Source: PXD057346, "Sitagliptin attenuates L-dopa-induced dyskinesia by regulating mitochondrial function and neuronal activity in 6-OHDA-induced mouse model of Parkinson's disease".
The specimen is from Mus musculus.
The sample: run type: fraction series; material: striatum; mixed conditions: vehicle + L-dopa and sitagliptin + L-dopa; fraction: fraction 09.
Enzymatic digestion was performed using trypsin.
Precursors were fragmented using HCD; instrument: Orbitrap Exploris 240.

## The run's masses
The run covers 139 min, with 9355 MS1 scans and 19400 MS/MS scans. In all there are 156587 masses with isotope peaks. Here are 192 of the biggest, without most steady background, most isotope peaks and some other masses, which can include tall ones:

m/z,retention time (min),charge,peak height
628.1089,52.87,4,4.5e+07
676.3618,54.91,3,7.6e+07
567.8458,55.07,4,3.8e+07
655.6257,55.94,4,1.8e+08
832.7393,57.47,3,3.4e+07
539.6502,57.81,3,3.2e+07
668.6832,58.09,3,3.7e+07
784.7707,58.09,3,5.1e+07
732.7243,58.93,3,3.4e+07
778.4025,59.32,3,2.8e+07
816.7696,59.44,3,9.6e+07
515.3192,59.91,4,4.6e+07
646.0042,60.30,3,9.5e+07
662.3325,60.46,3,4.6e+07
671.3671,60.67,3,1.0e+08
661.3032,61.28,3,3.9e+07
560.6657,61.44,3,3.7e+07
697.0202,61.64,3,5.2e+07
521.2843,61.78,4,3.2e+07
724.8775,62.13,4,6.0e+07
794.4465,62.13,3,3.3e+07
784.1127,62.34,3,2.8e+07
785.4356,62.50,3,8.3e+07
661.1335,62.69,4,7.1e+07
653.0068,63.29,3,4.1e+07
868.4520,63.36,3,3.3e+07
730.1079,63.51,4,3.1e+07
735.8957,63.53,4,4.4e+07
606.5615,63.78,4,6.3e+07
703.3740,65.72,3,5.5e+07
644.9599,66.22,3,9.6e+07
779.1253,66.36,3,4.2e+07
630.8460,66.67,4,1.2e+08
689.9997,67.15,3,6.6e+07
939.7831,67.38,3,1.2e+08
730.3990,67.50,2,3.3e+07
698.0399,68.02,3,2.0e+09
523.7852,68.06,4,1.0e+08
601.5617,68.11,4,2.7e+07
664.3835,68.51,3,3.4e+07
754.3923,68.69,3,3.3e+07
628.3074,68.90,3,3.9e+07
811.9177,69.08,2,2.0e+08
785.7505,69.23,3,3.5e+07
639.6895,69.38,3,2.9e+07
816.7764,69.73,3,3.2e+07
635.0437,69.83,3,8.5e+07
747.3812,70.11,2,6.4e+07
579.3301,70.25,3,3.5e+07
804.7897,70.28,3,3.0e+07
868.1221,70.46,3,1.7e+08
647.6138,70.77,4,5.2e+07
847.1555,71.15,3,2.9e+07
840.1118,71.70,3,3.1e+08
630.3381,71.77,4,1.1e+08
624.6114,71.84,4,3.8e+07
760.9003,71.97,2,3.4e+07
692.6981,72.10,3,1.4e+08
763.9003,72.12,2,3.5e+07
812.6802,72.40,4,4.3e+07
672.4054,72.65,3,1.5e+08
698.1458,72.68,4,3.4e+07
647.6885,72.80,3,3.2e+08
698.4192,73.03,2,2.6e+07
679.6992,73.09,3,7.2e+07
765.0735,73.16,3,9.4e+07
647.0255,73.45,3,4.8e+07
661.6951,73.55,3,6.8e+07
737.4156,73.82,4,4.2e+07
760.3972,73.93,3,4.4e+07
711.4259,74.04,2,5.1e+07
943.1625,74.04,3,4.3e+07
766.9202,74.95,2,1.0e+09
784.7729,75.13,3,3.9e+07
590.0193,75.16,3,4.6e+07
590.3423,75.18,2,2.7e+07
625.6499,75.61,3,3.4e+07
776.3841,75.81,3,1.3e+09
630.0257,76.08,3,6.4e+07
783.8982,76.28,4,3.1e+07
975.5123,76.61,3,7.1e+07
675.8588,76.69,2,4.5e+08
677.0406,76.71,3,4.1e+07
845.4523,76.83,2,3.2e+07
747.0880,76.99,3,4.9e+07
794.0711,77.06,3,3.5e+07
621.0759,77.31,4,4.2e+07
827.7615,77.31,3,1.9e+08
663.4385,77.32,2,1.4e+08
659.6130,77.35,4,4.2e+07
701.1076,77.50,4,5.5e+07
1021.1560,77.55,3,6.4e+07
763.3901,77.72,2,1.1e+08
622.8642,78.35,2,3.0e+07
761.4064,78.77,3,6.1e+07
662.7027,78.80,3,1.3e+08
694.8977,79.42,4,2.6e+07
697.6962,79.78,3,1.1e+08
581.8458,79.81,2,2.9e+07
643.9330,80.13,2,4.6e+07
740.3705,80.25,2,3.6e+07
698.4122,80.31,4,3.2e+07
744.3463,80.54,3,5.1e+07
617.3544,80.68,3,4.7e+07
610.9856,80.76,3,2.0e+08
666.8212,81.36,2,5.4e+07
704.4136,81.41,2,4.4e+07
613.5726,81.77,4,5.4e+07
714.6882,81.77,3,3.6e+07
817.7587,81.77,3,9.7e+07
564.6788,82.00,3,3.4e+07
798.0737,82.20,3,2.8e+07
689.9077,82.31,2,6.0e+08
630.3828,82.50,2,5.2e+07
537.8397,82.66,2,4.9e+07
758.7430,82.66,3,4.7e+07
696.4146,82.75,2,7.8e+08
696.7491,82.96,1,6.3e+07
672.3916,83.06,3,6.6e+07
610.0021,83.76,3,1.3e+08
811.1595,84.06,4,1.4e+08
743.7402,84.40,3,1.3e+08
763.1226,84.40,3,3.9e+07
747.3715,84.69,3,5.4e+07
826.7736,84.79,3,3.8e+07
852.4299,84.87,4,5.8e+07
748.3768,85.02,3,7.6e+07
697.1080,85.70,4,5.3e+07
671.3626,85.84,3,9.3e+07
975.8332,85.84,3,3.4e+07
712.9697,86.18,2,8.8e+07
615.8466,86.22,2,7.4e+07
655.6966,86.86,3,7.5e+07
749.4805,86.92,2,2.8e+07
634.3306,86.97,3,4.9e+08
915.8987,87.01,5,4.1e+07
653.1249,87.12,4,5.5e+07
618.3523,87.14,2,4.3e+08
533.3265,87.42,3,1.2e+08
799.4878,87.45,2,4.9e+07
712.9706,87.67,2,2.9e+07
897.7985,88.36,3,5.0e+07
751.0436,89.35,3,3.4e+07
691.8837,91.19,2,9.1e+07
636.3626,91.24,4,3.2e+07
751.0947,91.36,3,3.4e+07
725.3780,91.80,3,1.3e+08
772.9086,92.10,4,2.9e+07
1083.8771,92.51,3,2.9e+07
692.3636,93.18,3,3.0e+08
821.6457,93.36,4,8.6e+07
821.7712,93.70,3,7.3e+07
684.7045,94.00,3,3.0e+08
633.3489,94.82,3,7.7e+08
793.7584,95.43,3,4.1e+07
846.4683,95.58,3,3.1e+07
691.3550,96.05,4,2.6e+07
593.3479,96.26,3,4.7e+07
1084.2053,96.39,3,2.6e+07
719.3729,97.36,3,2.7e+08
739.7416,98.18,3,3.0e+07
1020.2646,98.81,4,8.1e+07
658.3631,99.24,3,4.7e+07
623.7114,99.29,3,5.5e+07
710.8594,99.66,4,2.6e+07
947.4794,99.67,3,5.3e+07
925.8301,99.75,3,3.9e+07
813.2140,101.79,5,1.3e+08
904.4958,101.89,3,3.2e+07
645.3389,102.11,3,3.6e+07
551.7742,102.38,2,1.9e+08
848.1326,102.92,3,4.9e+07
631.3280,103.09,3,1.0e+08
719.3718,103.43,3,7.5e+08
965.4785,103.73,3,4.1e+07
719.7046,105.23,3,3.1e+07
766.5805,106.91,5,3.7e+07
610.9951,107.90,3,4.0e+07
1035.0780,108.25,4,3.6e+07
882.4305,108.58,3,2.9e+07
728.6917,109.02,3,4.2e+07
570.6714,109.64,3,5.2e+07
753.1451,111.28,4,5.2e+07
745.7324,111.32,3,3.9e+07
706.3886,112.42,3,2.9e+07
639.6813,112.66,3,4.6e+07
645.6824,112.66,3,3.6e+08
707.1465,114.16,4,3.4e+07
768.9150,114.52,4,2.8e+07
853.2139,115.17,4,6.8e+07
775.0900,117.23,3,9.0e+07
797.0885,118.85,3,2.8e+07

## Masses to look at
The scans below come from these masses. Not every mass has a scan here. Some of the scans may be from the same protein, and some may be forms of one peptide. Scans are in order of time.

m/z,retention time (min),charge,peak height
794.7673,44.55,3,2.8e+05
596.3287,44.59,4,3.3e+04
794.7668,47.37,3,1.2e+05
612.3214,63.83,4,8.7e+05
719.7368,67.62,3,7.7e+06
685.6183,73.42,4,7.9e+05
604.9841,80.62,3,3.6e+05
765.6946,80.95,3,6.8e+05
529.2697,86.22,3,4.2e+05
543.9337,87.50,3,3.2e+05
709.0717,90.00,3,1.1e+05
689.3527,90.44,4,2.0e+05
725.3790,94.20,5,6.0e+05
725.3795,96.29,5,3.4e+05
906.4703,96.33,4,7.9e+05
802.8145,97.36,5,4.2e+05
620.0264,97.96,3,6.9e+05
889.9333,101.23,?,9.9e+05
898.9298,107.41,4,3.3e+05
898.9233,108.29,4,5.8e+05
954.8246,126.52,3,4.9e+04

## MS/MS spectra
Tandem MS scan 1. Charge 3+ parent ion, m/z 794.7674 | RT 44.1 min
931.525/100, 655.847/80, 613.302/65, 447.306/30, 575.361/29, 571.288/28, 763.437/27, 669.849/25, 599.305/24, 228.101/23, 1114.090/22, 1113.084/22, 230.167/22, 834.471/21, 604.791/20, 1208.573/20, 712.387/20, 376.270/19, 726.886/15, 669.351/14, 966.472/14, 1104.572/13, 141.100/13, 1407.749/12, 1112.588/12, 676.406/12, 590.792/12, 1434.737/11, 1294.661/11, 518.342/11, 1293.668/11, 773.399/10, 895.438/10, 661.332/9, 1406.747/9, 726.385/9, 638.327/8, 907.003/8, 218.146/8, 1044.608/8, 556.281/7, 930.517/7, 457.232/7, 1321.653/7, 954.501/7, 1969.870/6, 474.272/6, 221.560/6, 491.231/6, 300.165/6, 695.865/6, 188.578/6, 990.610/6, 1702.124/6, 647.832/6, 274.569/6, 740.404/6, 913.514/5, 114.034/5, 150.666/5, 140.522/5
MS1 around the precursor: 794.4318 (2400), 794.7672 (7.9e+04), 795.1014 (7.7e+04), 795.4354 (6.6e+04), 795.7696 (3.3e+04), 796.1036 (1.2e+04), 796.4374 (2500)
Assignments: y8+ 931.525; b11++ 613.302; y2+ 447.306; y4+ 575.361; b4+ 571.288; y6+ 763.437; b12++ 669.849; intact tag 230.167; y7+ 834.471; b11-NH3++ 604.791; b11-NH3+ 1208.573; y1+ 376.270; b13++ isotope 726.886; b9-NH3+ 966.472; y5+ 676.406; b13-NH3+ 1434.737; y3+ 518.342; b8-NH3+ 895.438; b12-NH3++ 661.332; b13++ 726.385; y9+ 1044.608; b10++ 556.281; b12-NH3+ 1321.653; b2+ 300.165; y8-H2O+ 913.514
Shortlist:
1) LWRDGRGAAQNIIPASTGAAK[TMT6plex] (99%)
From: Glyceraldehyde-3-phosphate dehydrogenase (Gapdh, P16858)

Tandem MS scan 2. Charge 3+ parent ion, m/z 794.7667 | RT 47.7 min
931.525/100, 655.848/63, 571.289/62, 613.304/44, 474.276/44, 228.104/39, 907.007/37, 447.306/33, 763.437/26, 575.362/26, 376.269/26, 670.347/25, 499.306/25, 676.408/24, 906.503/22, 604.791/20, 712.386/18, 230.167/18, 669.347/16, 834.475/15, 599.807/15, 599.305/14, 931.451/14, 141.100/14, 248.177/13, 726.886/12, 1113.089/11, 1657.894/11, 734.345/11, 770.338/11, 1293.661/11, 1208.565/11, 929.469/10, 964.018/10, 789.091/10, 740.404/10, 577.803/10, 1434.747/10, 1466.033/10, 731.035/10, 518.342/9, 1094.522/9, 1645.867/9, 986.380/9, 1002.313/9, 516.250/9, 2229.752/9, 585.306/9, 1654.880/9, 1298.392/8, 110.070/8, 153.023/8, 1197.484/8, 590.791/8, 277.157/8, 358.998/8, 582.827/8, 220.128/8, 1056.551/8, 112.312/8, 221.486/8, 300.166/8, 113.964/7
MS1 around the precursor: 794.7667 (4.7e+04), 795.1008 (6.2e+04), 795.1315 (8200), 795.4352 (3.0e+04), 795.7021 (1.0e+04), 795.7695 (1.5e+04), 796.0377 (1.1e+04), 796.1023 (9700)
The same precursor as scan 1, but 4 min later. The peaks in common include that scan's y1+, y2+, y3+, y4+, y5+, y6+, y7+ and y8+.
Assignments: y8+ 931.525; b4+ 571.289; b11++ 613.304; y17++ isotope 907.007; y2+ 447.306; y6+ 763.437; y4+ 575.362; y1+ 376.269; y5+ 676.408; y17++ 906.503; b11-NH3++ 604.791; intact tag 230.167; y7+ 834.475; b11-NH3+ 1208.565; y18++ 964.018; p-NH3+++ 789.091; b13-NH3+ 1434.747; y3+ 518.342; b10-NH3+ 1094.522; b2+ 300.166
Shortlist:
1) LWRDGRGAAQNIIPASTGAAK[TMT6plex] (99%)
From: Glyceraldehyde-3-phosphate dehydrogenase (Gapdh, P16858)

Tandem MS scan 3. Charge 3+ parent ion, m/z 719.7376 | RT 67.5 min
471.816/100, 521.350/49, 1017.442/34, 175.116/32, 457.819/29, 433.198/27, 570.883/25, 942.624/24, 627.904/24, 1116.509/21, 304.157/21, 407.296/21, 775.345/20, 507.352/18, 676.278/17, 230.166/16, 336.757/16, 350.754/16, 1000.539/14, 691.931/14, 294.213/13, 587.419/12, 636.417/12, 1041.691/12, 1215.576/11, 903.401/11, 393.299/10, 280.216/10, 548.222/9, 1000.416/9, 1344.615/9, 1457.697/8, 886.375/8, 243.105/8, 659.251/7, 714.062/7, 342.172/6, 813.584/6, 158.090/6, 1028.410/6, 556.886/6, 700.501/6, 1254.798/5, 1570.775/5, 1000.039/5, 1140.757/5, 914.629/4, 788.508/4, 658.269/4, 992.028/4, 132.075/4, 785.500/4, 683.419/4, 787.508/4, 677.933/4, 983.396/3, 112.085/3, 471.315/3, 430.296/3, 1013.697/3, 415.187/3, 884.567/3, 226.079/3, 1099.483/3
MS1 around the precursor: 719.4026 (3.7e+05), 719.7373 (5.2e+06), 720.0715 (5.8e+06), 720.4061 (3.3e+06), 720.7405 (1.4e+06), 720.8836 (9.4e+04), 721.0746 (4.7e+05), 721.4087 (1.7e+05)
Assignments: b4++ 471.816; b5++ 521.350; y8+ 1017.442; y1+ 175.116; y3+ 433.198; b6++ 570.883; b4+ 942.624; b7++ 627.904; y9+ 1116.509; y2+ 304.157; b3++ 407.296; y6+ 775.345; y5+ 676.278; intact tag 230.166; b2++ 350.754; b8++ 691.931; b1++ 294.213; b1+ 587.419; b5+ 1041.691; y10+ 1215.576; y7+ 903.401; y4+ 548.222; y8-NH3+ 1000.416; y11+ 1344.615; y12+ 1457.697; y7-NH3+ 886.375; int(NQ) 243.105; y5-NH3+ 659.251; p-NH3+++ 714.062; int(VNQ) 342.172; b3+ 813.584; y1-NH3+ 158.090; b2+ 700.501; b7+ 1254.798; y13+ 1570.775; b6+ 1140.757; a4+ 914.629; y5-H2O+ 658.269; b8-NH3++ 683.419; immonium R-NH3 112.085; a5+ 1013.697; y3-H2O+ 415.187; y9-NH3+ 1099.483
Shortlist:
1) [TMT6plex]-K[TMT6plex]ILEVVNQVQDEER (99%)
From: Endonuclease domain-containing 1 protein (Endod1, Q8C522)

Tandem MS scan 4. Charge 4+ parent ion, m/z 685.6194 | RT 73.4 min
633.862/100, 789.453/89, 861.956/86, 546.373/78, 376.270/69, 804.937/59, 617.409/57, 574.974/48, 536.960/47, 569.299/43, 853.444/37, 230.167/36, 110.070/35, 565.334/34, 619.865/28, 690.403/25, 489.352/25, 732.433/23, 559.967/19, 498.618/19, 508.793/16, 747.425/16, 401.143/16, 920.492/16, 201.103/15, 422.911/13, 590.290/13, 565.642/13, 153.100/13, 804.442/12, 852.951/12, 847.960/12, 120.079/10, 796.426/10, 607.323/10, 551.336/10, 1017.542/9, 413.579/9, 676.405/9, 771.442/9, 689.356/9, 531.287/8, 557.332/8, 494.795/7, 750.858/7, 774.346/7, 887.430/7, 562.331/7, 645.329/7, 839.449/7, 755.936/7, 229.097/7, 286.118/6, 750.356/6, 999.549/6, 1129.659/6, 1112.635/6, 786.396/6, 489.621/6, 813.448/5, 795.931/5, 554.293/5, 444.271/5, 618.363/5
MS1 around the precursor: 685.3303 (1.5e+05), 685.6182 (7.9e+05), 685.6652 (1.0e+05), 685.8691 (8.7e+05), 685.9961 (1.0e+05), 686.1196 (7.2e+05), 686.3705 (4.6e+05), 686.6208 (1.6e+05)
Assignments: b9++ 633.862; y6+ 789.453; b13++ 861.956; y3+ 546.373; y1+ 376.270; b12++ 804.937; y4+ 617.409; b13+++ 574.974; b12+++ 536.960; b13-NH3++ 853.444; intact tag 230.167; immonium H 110.070; b8++ 565.334; b10++ 690.403; y2+ 489.352; y5+ 732.433; b11+++ 498.618; b7++ 508.793; b11++ 747.425; int(PMGD) 401.143; y7+ 920.492; int(PM-CO) 201.103; b9+++ 422.911; b13-H2O++ 852.951; b12-NH3++ 796.426; b14+++ 607.323; y8+ 1017.542; y6-H2O+ 771.442; int(PM) 229.097; int(PMG) 286.118; b7-NH3+ 999.549; b8+ 1129.659; b8-NH3+ 1112.635; b12-H2O++ 795.931; b6++ 444.271; b4+ 618.363
Shortlist:
1) [TMT6plex]-SLSTLRELHLNDNPMGDAGLK[TMT6plex] (99%)
From: Ribonuclease inhibitor (Rnh1, Q91VI7)

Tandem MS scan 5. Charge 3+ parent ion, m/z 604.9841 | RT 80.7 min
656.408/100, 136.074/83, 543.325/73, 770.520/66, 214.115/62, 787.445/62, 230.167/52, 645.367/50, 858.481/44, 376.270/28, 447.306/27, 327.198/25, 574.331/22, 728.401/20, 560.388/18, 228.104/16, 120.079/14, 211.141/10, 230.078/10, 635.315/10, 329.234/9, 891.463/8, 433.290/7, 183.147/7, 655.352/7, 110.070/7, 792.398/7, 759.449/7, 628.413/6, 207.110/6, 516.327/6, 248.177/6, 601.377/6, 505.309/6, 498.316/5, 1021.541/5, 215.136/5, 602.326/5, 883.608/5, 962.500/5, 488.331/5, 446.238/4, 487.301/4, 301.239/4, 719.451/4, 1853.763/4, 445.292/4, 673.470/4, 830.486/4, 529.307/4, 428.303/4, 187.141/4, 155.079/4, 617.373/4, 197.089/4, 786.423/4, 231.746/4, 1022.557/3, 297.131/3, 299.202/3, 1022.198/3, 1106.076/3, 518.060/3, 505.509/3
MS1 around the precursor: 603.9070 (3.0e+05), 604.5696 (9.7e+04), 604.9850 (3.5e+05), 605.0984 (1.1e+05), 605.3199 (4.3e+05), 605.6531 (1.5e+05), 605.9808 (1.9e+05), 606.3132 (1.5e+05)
Assignments: b4+ 656.408; immonium Y 136.074; b3+ 543.325; b5+ 787.445; intact tag 230.167; y4+ 645.367; b6+ 858.481; y3+ 574.331; y5-CH4SO+ 728.401; b1+ 329.234; y6-CH4SO+ 891.463; y5+ 792.398; a5+ 759.449; a4+ 628.413; y2+ 505.309; int(AS[Dehydrated]K[TMT6plex]) 498.316; b7+ 1021.541; y7-CH4SO+ 962.500; y2-H2O+ 487.301; a1+ 301.239; a6+ 830.486; b2+ 428.303
Shortlist:
1) [TMT6plex]-VVDLMAYM[Oxidation]AS[Dehydrated]K[TMT6plex]E (80%)
2) [TMT6plex]-VVDLMAYM[Oxidation]ASK[TMT6plex]E[Dehydrated] (10%)
The site of the modification is ambiguous.
From: Glyceraldehyde-3-phosphate dehydrogenase (Gapdh, P16858)

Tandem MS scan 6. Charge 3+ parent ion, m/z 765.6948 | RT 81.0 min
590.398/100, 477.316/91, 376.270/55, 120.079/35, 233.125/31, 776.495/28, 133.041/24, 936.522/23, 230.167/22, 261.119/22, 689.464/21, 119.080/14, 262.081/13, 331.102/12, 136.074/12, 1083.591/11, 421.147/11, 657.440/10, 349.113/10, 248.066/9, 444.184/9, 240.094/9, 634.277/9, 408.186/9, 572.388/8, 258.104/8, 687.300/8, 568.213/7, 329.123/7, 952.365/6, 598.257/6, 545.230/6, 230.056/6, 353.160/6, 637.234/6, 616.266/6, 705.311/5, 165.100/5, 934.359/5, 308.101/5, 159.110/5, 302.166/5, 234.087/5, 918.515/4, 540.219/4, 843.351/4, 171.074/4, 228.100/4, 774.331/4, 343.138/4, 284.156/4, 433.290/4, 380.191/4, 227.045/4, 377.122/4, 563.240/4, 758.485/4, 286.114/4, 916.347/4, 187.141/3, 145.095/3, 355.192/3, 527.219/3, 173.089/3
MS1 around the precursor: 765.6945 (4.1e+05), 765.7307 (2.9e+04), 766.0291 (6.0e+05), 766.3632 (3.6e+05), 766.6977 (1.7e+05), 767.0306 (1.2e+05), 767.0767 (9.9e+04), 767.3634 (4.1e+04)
Assignments: y3+ 590.398; y2+ 477.316; y1+ 376.270; immonium F 120.079; int(PY-CO) 233.125; y5+ 776.495; immonium C(cam) 133.041; y6+ 936.522; intact tag 230.167; int(PY) 261.119; y4+ 689.464; b2+ 262.081; b3-H2O+ 331.102; immonium Y 136.074; y7+ 1083.591; int(C[Carbamidomethyl]PY) 421.147; b3+ 349.113; int(C[Carbamidomethyl]S) 248.066; b4-H2O+ 444.184; b6+ 634.277; int(PYF) 408.186; y3-H2O+ 572.388; b7-H2O+ 687.300; int(C[Carbamidomethyl]PYF) 568.213; b9+ 952.365; b5-H2O+ 545.230; int(C[Carbamidomethyl]S-H2O) 230.056; b6-H2O+ 616.266; b7+ 705.311; b9-H2O+ 934.359; int(FC[Carbamidomethyl]) 308.101; int(SLT) 302.166; a2+ 234.087; y6-H2O+ 918.515; b8-H2O+ 774.331; int(SLT-H2O) 284.156; b5+ 563.240; y5-H2O+ 758.485; int(TA-CO) 145.095; int(TA) 173.089
Shortlist:
1) TC[Carbamidomethyl]SLTAASC[Carbamidomethyl]PYFC[Carbamidomethyl]SVLTK[TMT6plex] (99%)
From: Ribonuclease inhibitor (Rnh1, Q91VI7)

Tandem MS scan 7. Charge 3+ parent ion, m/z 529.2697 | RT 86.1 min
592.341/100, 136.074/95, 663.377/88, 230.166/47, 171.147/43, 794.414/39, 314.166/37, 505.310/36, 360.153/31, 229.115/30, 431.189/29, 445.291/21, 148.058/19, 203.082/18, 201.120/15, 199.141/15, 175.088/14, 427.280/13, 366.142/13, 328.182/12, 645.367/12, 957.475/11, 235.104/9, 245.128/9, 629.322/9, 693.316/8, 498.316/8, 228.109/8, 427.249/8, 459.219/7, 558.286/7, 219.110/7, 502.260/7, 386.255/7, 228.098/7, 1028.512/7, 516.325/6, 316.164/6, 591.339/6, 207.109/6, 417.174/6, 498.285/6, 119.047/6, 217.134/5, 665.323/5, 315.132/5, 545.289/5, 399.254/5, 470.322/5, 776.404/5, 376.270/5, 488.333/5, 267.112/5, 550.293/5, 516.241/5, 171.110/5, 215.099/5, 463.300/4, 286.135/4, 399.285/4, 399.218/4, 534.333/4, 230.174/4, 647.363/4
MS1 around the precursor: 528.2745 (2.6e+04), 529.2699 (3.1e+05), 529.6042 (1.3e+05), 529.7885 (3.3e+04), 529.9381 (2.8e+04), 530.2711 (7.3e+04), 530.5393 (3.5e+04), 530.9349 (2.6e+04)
Assignments: y3+ 592.341; immonium Y 136.074; y4+ 663.377; intact tag 230.166; a2+ 171.147; y5+ 794.414; b3+ 314.166; y2+ 505.310; int(DLM) 360.153; int(DL) 229.115; int(DLMA) 431.189; int(SK[TMT6plex]) 445.291; y1+ 148.058; int(MA) 203.082; int(DL-CO) 201.120; b2+ 199.141; int(MA-CO) 175.088; int(SK[TMT6plex]-H2O) 427.280; int(MAY) 366.142; int(VDL) 328.182; y4-H2O+ 645.367; y6+ 957.475; int(AY) 235.104; int(LM) 245.128; b6+ 629.322; int(ASK[TMT6plex]-H2O) 498.316; b4+ 427.249; int(VDLM) 459.219; b5+ 558.286; y7+ 1028.512; int(ASK[TMT6plex]) 516.325; int(LMA) 316.164; int(AY-CO) 207.109; int(LM-CO) 217.134; a4+ 399.254; y5-H2O+ 776.404; int(VD) 215.099; int(MASK[TMT6plex]) 647.363
Shortlist:
1) VVDLMAYMASK[TMT6plex]E (99%)
From: Glyceraldehyde-3-phosphate dehydrogenase (Gapdh, P16858)

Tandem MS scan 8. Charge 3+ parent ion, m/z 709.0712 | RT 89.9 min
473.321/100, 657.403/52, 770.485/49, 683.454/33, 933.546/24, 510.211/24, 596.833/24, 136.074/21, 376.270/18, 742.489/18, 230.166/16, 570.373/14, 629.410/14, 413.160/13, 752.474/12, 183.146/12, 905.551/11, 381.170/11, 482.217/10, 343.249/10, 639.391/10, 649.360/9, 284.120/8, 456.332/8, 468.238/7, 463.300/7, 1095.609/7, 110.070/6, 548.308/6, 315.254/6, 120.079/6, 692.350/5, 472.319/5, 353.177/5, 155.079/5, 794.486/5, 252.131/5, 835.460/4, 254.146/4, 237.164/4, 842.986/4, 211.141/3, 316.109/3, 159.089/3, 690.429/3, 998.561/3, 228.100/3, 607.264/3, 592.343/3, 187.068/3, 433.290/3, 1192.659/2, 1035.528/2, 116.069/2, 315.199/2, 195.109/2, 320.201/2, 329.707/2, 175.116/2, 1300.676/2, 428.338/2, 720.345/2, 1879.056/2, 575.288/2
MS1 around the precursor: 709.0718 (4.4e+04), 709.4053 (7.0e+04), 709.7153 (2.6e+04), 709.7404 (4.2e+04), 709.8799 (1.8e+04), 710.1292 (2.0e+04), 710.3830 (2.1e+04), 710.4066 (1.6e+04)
Assignments: y2+ 473.321; b4+ 657.403; b5+ 770.485; y4+ 683.454; b6+ 933.546; int(PPGQ[Deamidated]E) 510.211; y9++ 596.833; immonium Y 136.074; y1+ 376.270; a5+ 742.489; intact tag 230.166; b3+ 570.373; a4+ 629.410; int(PGQ[Deamidated]E) 413.160; b5-H2O+ 752.474; int(PI-CO) 183.146; a6+ 905.551; int(PPGQ[Deamidated]) 381.170; b1+ 343.249; b4-H2O+ 639.391; int(PGQ[Deamidated]) 284.120; b2+ 456.332; y8+ 1095.609; y8++ 548.308; a1+ 315.254; int(PG) 155.079; y5-H2O+ 794.486; int(PPG) 252.131; y2++ 237.164; int(PI) 211.141; int(GQ[Deamidated]E) 316.109; y7+ 998.561; int(PPGQ[Deamidated]EP) 607.264; int(GQ[Deamidated]) 187.068; y9+ 1192.659; int(PP) 195.109; a2+ 428.338
Shortlist:
1) [TMT6plex]-LINSLYPPGQ[Deamidated]EPIPK[TMT6plex] (95%)
From: Transgelin-3 (Tagln3, Q9R1Q8)

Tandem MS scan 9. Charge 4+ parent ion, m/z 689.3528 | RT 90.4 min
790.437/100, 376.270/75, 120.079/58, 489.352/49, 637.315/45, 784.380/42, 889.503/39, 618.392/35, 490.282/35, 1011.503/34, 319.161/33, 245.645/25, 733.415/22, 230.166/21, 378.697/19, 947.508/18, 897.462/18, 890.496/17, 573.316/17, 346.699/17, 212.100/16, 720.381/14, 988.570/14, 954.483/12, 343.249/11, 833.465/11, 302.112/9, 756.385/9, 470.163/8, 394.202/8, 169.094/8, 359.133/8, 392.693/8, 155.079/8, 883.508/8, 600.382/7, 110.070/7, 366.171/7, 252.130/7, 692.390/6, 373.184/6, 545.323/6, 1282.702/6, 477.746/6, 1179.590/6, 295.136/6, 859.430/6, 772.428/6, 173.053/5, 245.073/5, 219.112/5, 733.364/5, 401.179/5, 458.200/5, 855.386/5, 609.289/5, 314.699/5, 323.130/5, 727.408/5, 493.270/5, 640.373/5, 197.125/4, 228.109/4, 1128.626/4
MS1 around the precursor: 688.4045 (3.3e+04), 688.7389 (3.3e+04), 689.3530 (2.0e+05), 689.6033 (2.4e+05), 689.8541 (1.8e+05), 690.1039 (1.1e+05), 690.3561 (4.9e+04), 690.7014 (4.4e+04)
Assignments: y5+ 790.437; y1+ 376.270; immonium F 120.079; y2+ 489.352; b3+ 637.315; b4+ 784.380; y6+ 889.503; y3+ 618.392; b7+ 1011.503; y4+ 733.415; intact tag 230.166; b5+ 897.462; int(GGP) 212.100; y7+ 988.570; b6+ 954.483; b1+ 343.249; int(PGM[Oxidation]) 302.112; a4+ 756.385; int(PA) 169.094; int(GPGM[Oxidation]) 359.133; int(GP) 155.079; y3-H2O+ 600.382; y11-CH4SO+ 1282.702; b9+ 1179.590; y5-H2O+ 772.428; int(GD) 173.053; int(DE) 245.073; int(PGM[Oxidation]V) 401.179; y9-CH4SO+ 1128.626
Shortlist:
1) [TMT6plex]-IMM[Dioxidation]FIGGPATQGPGM[Oxidation]VVGDELK[TMT6plex] (40%)
2) [TMT6plex]-IM[Dioxidation]MFIGGPATQGPGM[Oxidation]VVGDELK[TMT6plex] (35%)
3) [TMT6plex]-IM[Dioxidation]MFIGGPATQGP[Oxidation]GMVVGDELK[TMT6plex] (15%)
The site of the modification is ambiguous.
From: Protein transport protein Sec23A (Sec23a, Q01405)

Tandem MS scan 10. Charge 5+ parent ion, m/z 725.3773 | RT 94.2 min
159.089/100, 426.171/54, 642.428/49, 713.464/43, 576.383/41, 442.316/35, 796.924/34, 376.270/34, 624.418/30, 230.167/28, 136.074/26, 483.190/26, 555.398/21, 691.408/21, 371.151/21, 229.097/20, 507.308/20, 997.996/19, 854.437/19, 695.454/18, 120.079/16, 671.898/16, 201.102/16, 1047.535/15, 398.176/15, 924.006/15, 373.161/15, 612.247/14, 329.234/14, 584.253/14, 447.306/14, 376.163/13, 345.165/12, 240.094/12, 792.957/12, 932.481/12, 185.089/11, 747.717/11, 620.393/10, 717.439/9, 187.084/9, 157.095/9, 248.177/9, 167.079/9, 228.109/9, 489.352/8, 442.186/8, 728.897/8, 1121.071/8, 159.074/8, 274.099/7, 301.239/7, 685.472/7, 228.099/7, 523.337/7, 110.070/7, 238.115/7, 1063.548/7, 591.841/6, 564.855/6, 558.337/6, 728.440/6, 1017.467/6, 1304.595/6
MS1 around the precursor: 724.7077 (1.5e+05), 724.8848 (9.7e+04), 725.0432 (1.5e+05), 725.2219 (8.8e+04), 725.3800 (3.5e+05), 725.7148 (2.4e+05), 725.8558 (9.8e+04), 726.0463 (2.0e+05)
Assignments: b4+ 642.428; b5+ 713.464; y3+ 576.383; b2+ 442.316; y9++ 796.924; y1+ 376.270; b4-H2O+ 624.418; intact tag 230.167; immonium Y 136.074; b3+ 555.398; y4+ 691.408; int(PSAD) 371.151; int(PM) 229.097; y13++ 997.996; y10++ 854.437; b5-H2O+ 695.454; immonium F 120.079; int(PM-CO) 201.102; y14++ 1047.535; b1+ 329.234; int(PMF) 376.163; y12++ 932.481; int(PS) 185.089; y15+++ 747.717; int(GV) 157.095; int(PS-H2O) 167.079; y2+ 489.352; int(PSADA) 442.186; y15++ 1121.071; int(SA) 159.074; int(SAD) 274.099; a1+ 301.239; a5+ 685.472; immonium H 110.070
Shortlist:
1) [TMT6plex]-VIISAPSADAPMFVMGVN[Deamidated]HEK[TMT6plex]YDN[Deamidated]SLK[TMT6plex] (98%)
From: Glyceraldehyde-3-phosphate dehydrogenase (Gapdh, P16858)

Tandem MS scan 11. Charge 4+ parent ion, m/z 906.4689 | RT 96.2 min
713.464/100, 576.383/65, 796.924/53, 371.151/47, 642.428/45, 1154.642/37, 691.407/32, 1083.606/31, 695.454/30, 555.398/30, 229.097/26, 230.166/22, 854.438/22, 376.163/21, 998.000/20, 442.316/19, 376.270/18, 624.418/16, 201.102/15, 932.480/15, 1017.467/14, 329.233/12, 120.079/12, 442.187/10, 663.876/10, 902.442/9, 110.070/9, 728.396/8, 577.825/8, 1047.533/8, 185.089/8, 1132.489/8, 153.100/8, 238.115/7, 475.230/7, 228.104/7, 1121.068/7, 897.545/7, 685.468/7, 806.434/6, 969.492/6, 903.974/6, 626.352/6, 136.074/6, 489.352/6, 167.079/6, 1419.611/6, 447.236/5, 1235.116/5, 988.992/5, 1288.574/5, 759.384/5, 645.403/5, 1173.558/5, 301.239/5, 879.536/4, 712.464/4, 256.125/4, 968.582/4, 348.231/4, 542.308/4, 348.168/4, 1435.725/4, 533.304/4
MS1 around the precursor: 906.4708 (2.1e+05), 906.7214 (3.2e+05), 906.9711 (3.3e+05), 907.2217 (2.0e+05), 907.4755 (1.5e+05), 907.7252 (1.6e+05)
Same neutral mass as scan 10, in a different charge state, but 2 min later. Shared peaks include scan 10's y3+, y4+, y9++, y10++, y12++, y13++, y14++ and y15++.
Assignments: b5+ 713.464; y3+ 576.383; y9++ 796.924; int(PSAD) 371.151; b4+ 642.428; b10+ 1154.642; y4+ 691.407; b9+ 1083.606; b5-H2O+ 695.454; b3+ 555.398; int(PM) 229.097; intact tag 230.166; y10++ 854.438; int(PMF) 376.163; y13++ 998.000; b2+ 442.316; y1+ 376.270; b4-H2O+ 624.418; int(PM-CO) 201.102; y12++ 932.480; b1+ 329.233; immonium F 120.079; int(PSADA) 442.187; y7++ 663.876; immonium H 110.070; y8++ 728.396; y14++ 1047.533; int(PS) 185.089; int(SAP-H2O) 238.115; int(PMFV) 475.230; y15++ 1121.068; b7+ 897.545; a5+ 685.468; y5+ 806.434; y6+ 969.492; y11++ 903.974; immonium Y 136.074; y2+ 489.352; int(PS-H2O) 167.079; y17++ 1235.116; y13-H2O++ 988.992; a1+ 301.239; b7-H2O+ 879.536; int(SAP) 256.125; b8+ 968.582
Shortlist:
1) [TMT6plex]-VIISAPSADAPMFVMGVN[Deamidated]HEK[TMT6plex]YDN[Deamidated]SLK[TMT6plex] (99%)
From: Glyceraldehyde-3-phosphate dehydrogenase (Gapdh, P16858)

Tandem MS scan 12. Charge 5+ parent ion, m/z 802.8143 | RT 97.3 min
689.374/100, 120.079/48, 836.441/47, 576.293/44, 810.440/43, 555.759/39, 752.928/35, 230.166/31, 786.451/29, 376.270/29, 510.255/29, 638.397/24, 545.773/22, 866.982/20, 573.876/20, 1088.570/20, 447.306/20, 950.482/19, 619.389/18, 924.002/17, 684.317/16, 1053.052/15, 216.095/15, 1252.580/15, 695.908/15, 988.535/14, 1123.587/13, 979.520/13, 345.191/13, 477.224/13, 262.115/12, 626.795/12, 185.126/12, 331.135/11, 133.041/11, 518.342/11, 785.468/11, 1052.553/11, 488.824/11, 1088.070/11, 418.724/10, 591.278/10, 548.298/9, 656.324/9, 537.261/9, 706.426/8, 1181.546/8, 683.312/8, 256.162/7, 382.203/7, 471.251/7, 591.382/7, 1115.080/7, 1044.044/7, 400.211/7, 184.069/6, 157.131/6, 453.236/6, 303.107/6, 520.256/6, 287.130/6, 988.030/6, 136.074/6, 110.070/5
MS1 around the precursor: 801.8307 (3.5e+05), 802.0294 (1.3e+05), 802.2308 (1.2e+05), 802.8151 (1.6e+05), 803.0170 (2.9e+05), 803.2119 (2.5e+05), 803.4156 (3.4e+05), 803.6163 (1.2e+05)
Assignments: b4+ 689.374; immonium F 120.079; b5+ 836.441; b3+ 576.293; y11++ 810.440; y10++ 752.928; intact tag 230.166; y1+ 376.270; y8++ 638.397; y12++ 866.982; y7++ 573.876; y16++ isotope 1088.570; y2+ 447.306; b6+ 950.482; y4+ 619.389; y13++ 924.002; y15++ isotope 1053.052; int(SQ) 216.095; b9+ 1252.580; y9++ 695.908; y14++ isotope 988.535; y17++ 1123.587; y14-NH3++ 979.520; b2+ 477.224; int(FN) 262.115; int(AL) 185.126; immonium C(cam) 133.041; y3+ 518.342; y15++ 1052.553; y5++ 488.824; y16++ 1088.070; a3+ 548.298; b8+ 1181.546; int(AAL) 256.162; y17-NH3++ 1115.080; y15-NH3++ 1044.044; int(LASQ) 400.211; int(AL-CO) 157.131; int(C[Carbamidomethyl]AA) 303.107; int(ASQ) 287.130; y14++ 988.030
Shortlist:
1) [TMT6plex]-SC[Carbamidomethyl]VLFNC[Carbamidomethyl]AALASQIAAEQNLDNDEGLK[TMT6plex]TAAK[TMT6plex] (99%)
From: Programmed cell death 6-interacting protein (Pdcd6ip, Q9WU78)

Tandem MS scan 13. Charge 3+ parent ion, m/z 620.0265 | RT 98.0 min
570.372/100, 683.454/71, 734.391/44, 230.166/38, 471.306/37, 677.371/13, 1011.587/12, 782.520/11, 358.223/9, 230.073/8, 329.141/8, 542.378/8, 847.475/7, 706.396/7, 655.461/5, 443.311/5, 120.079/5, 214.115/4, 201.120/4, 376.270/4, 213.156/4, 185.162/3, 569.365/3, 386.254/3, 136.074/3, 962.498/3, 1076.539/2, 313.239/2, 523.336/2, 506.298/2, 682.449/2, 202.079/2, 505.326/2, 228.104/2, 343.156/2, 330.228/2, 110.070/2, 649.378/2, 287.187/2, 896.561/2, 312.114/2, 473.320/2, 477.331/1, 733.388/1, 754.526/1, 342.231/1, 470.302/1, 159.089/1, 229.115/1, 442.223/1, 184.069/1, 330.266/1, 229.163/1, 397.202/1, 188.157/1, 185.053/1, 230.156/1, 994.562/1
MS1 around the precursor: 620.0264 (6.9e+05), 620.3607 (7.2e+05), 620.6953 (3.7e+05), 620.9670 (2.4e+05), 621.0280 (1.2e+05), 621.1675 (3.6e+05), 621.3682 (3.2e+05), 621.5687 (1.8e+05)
Assignments: b4+ 570.372; b5+ 683.454; y5+ 734.391; intact tag 230.166; b3+ 471.306; y4+ 677.371; b8+ 1011.587; b6+ 782.520; b2+ 358.223; int(ND) 230.073; int(VND) 329.141; a4+ 542.378; y6+ 847.475; a5+ 655.461; a3+ 443.311; immonium F 120.079; int(VN) 214.115; int(DL-CO) 201.120; y1+ 376.270; int(LV) 213.156; int(LV-CO) 185.162; y7+ 962.498; y8+ 1076.539; y2+ 523.336; int(ND-CO) 202.079; y2-H2O+ 505.326; int(NDL) 343.156; a2+ 330.228; b1+ 287.187; b7+ 896.561; a6+ 754.526; int(DL) 229.115; int(IVND) 442.223; b8-NH3+ 994.562
Shortlist:
1) [TMT6plex]-GALVIVNDLGGD[Dehydrated]FK[TMT6plex] (85%)
From: Peroxisomal multifunctional enzyme type 2 (Hsd17b4, P51660)

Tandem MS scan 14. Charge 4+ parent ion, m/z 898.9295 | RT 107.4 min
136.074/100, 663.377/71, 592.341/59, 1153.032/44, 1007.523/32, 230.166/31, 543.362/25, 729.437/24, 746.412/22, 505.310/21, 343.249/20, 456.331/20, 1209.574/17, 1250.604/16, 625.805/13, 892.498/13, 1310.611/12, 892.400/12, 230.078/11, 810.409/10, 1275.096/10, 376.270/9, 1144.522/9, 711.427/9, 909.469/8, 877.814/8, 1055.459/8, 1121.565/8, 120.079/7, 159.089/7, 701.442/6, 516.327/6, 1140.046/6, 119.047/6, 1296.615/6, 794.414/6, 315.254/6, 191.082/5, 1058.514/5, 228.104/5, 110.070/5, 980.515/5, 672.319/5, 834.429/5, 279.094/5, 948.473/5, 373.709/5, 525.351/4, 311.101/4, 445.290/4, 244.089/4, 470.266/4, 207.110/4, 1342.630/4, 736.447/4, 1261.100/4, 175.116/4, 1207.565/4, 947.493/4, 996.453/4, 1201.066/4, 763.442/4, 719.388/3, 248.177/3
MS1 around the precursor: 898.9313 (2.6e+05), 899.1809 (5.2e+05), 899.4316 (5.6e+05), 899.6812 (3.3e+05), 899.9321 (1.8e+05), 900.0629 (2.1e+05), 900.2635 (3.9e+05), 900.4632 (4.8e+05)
Relative to scan 7, this peptide measures about 2006.90 Da heavier. Shared peaks include scan 7's y2+, y3+ and y4+.
Assignments: immonium Y 136.074; y4+ 663.377; y3+ 592.341; b17++ 1153.032; b6+ 1007.523; intact tag 230.166; b3+ 543.362; b4+ 729.437; y5-CH4SO+ 746.412; y2+ 505.310; b1+ 343.249; b2+ 456.331; b18++ 1209.574; b8+ 1250.604; b5+ 892.498; b20++ 1310.611; y5+ 810.409; b19++ 1275.096; b17-NH3++ 1144.522; b4-H2O+ 711.427; y6-CH4SO+ 909.469; b7+ 1121.565; immonium W 159.089; a4+ 701.442; int(ASK[TMT6plex]) 516.327; a1+ 315.254; y7-CH4SO+ 980.515; int(YD) 279.094; b3-H2O+ 525.351; int(YM[Oxidation]) 311.101; int(SK[TMT6plex]) 445.290; int(NE) 244.089; int(N[Deamidated]RVV) 470.266; b14++ 996.453; b18-NH3++ 1201.066
Shortlist:
1) [TMT6plex]-LISWYDNEYGYSN[Deamidated]RVVDLMAYM[Oxidation]ASK[TMT6plex]E (60%)
2) [TMT6plex]-LISWYDNEYGYSN[Deamidated]RVVDLM[Oxidation]AYMASK[TMT6plex]E (30%)
The site of the modification is ambiguous.
From: Glyceraldehyde-3-phosphate dehydrogenase (Gapdh, P16858)

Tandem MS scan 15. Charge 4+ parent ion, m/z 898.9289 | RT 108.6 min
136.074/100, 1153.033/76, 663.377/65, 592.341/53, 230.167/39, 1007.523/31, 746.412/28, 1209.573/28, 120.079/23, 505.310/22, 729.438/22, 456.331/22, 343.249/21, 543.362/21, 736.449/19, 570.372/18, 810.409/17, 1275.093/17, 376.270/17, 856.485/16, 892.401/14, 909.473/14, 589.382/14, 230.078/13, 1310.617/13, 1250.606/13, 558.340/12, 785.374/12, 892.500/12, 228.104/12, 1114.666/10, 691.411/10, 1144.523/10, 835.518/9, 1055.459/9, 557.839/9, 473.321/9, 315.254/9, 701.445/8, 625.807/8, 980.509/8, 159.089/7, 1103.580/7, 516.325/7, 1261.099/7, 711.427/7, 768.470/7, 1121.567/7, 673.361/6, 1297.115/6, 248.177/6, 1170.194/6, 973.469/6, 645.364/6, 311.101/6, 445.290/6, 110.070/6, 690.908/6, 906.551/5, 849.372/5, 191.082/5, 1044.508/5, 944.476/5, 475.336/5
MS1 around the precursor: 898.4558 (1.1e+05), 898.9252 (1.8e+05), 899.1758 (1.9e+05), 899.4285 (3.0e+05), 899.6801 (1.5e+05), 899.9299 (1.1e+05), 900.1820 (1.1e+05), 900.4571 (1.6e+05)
Against scan 7, the neutral mass is about 2006.90 Da heavier. The peaks in common include scan 7's y2+, y3+ and y4+.
Assignments: immonium Y 136.074; b17++ 1153.033; y4+ 663.377; y3+ 592.341; intact tag 230.167; b6+ 1007.523; y5-CH4SO+ 746.412; b18++ 1209.573; y2+ 505.310; b4+ 729.438; b2+ 456.331; b1+ 343.249; b3+ 543.362; y5+ 810.409; b19++ 1275.093; y6-CH4SO+ 909.473; b20++ 1310.617; b8+ 1250.606; b5+ 892.500; b17-NH3++ 1144.523; a1+ 315.254; a4+ 701.445; y7-CH4SO+ 980.509; immonium W 159.089; int(ASK[TMT6plex]) 516.325; b4-H2O+ 711.427; b7+ 1121.567; y6+ 973.469; y4-H2O+ 645.364; int(YM[Oxidation]) 311.101; int(SK[TMT6plex]) 445.290; y7+ 1044.508
Shortlist:
1) [TMT6plex]-LISWYDNEYGYSN[Deamidated]RVVDLMAYM[Oxidation]ASK[TMT6plex]E (85%)
From: Glyceraldehyde-3-phosphate dehydrogenase (Gapdh, P16858)

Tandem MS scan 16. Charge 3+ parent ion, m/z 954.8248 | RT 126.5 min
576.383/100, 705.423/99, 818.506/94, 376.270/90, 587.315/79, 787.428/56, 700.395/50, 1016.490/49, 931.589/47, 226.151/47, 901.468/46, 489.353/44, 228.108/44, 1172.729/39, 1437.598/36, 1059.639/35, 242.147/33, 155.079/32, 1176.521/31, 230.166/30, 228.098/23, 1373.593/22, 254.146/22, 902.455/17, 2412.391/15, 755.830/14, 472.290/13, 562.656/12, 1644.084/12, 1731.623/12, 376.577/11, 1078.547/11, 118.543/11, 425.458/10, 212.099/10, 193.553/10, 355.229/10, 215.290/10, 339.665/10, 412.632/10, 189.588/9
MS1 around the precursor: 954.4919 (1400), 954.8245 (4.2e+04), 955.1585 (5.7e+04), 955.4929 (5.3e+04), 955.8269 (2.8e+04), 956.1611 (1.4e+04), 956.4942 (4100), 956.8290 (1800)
Assignments: y3+ 576.383; y4+ 705.423; y5+ 818.506; y1+ 376.270; b3+ 587.315; b5+ 787.428; b4+ 700.395; b7+ 1016.490; y6+ 931.589; b6+ 901.468; y2+ 489.353; y8+ 1172.729; b11+ 1437.598; y7+ 1059.639; int(LQ) 242.147; int(GP) 155.079; b8+ 1176.521; intact tag 230.166; b11-CH4SO+ 1373.593; int(PGV) 254.146; b2+ 472.290; int(GGP) 212.099; int(LQL) 355.229
Shortlist:
1) [TMT6plex]-ELDLSNN[Deamidated]C[Carbamidomethyl]M[Oxidation]GGPGVLQLLESLK[TMT6plex] (50%)
2) [TMT6plex]-ELDLSN[Deamidated]NC[Carbamidomethyl]M[Oxidation]GGPGVLQLLESLK[TMT6plex] (45%)
The site of the modification is ambiguous.
From: Ribonuclease inhibitor (Rnh1, Q91VI7)

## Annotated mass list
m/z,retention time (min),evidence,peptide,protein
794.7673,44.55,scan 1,LWRDGRGAAQNIIPASTGAAK[TMT6plex],Gapdh
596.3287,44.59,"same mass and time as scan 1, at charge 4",LWRDGRGAAQNIIPASTGAAK[TMT6plex],Gapdh
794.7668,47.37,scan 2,LWRDGRGAAQNIIPASTGAAK[TMT6plex],Gapdh
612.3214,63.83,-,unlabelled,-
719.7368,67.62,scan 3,[TMT6plex]-K[TMT6plex]ILEVVNQVQDEER,Endod1
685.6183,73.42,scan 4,[TMT6plex]-SLSTLRELHLNDNPMGDAGLK[TMT6plex],Rnh1
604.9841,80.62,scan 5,[TMT6plex]-VVDLMAYM[Oxidation]AS[Dehydrated]K[TMT6plex]E (site uncertain),Gapdh
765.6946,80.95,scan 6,TC[Carbamidomethyl]SLTAASC[Carbamidomethyl]PYFC[Carbamidomethyl]SVLTK[TMT6plex],Rnh1
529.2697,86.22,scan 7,VVDLMAYMASK[TMT6plex]E,Gapdh
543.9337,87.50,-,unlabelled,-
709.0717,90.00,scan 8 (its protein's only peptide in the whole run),[TMT6plex]-LINSLYPPGQ[Deamidated]EPIPK[TMT6plex],Tagln3 (rests on one peptide)
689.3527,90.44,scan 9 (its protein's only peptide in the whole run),[TMT6plex]-IMM[Dioxidation]FIGGPATQGPGM[Oxidation]VVGDELK[TMT6plex] (site uncertain),Sec23a (rests on one peptide)
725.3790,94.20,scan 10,[TMT6plex]-VIISAPSADAPMFVMGVN[Deamidated]HEK[TMT6plex]YDN[Deamidated]SLK[TMT6plex],Gapdh
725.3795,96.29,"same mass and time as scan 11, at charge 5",[TMT6plex]-VIISAPSADAPMFVMGVN[Deamidated]HEK[TMT6plex]YDN[Deamidated]SLK[TMT6plex],Gapdh
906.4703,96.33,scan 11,[TMT6plex]-VIISAPSADAPMFVMGVN[Deamidated]HEK[TMT6plex]YDN[Deamidated]SLK[TMT6plex],Gapdh
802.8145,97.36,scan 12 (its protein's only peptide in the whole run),[TMT6plex]-SC[Carbamidomethyl]VLFNC[Carbamidomethyl]AALASQIAAEQNLDNDEGLK[TMT6plex]TAAK[TMT6plex],Pdcd6ip (rests on one peptide)
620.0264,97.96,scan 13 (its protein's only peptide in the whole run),[TMT6plex]-GALVIVNDLGGD[Dehydrated]FK[TMT6plex],Hsd17b4 (rests on one peptide)
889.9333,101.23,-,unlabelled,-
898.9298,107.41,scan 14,[TMT6plex]-LISWYDNEYGYSN[Deamidated]RVVDLMAYM[Oxidation]ASK[TMT6plex]E (site uncertain),Gapdh
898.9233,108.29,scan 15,[TMT6plex]-LISWYDNEYGYSN[Deamidated]RVVDLMAYM[Oxidation]ASK[TMT6plex]E,Gapdh
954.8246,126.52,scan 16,[TMT6plex]-ELDLSNN[Deamidated]C[Carbamidomethyl]M[Oxidation]GGPGVLQLLESLK[TMT6plex] (site uncertain),Rnh1

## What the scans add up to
- Scans 1, 2, 5, 7, 10, 11, 14 and 15: 4 peptides of Glyceraldehyde-3-phosphate dehydrogenase (Gapdh, P16858). These scans cover residues 117-143, 193-213 and 308-333 of its 333 residues.
- Scans 4, 6 and 16: 3 peptides of Ribonuclease inhibitor (Rnh1, Q91VI7). These scans cover residues 106-126, 317-334 and 397-418 of its 456 residues.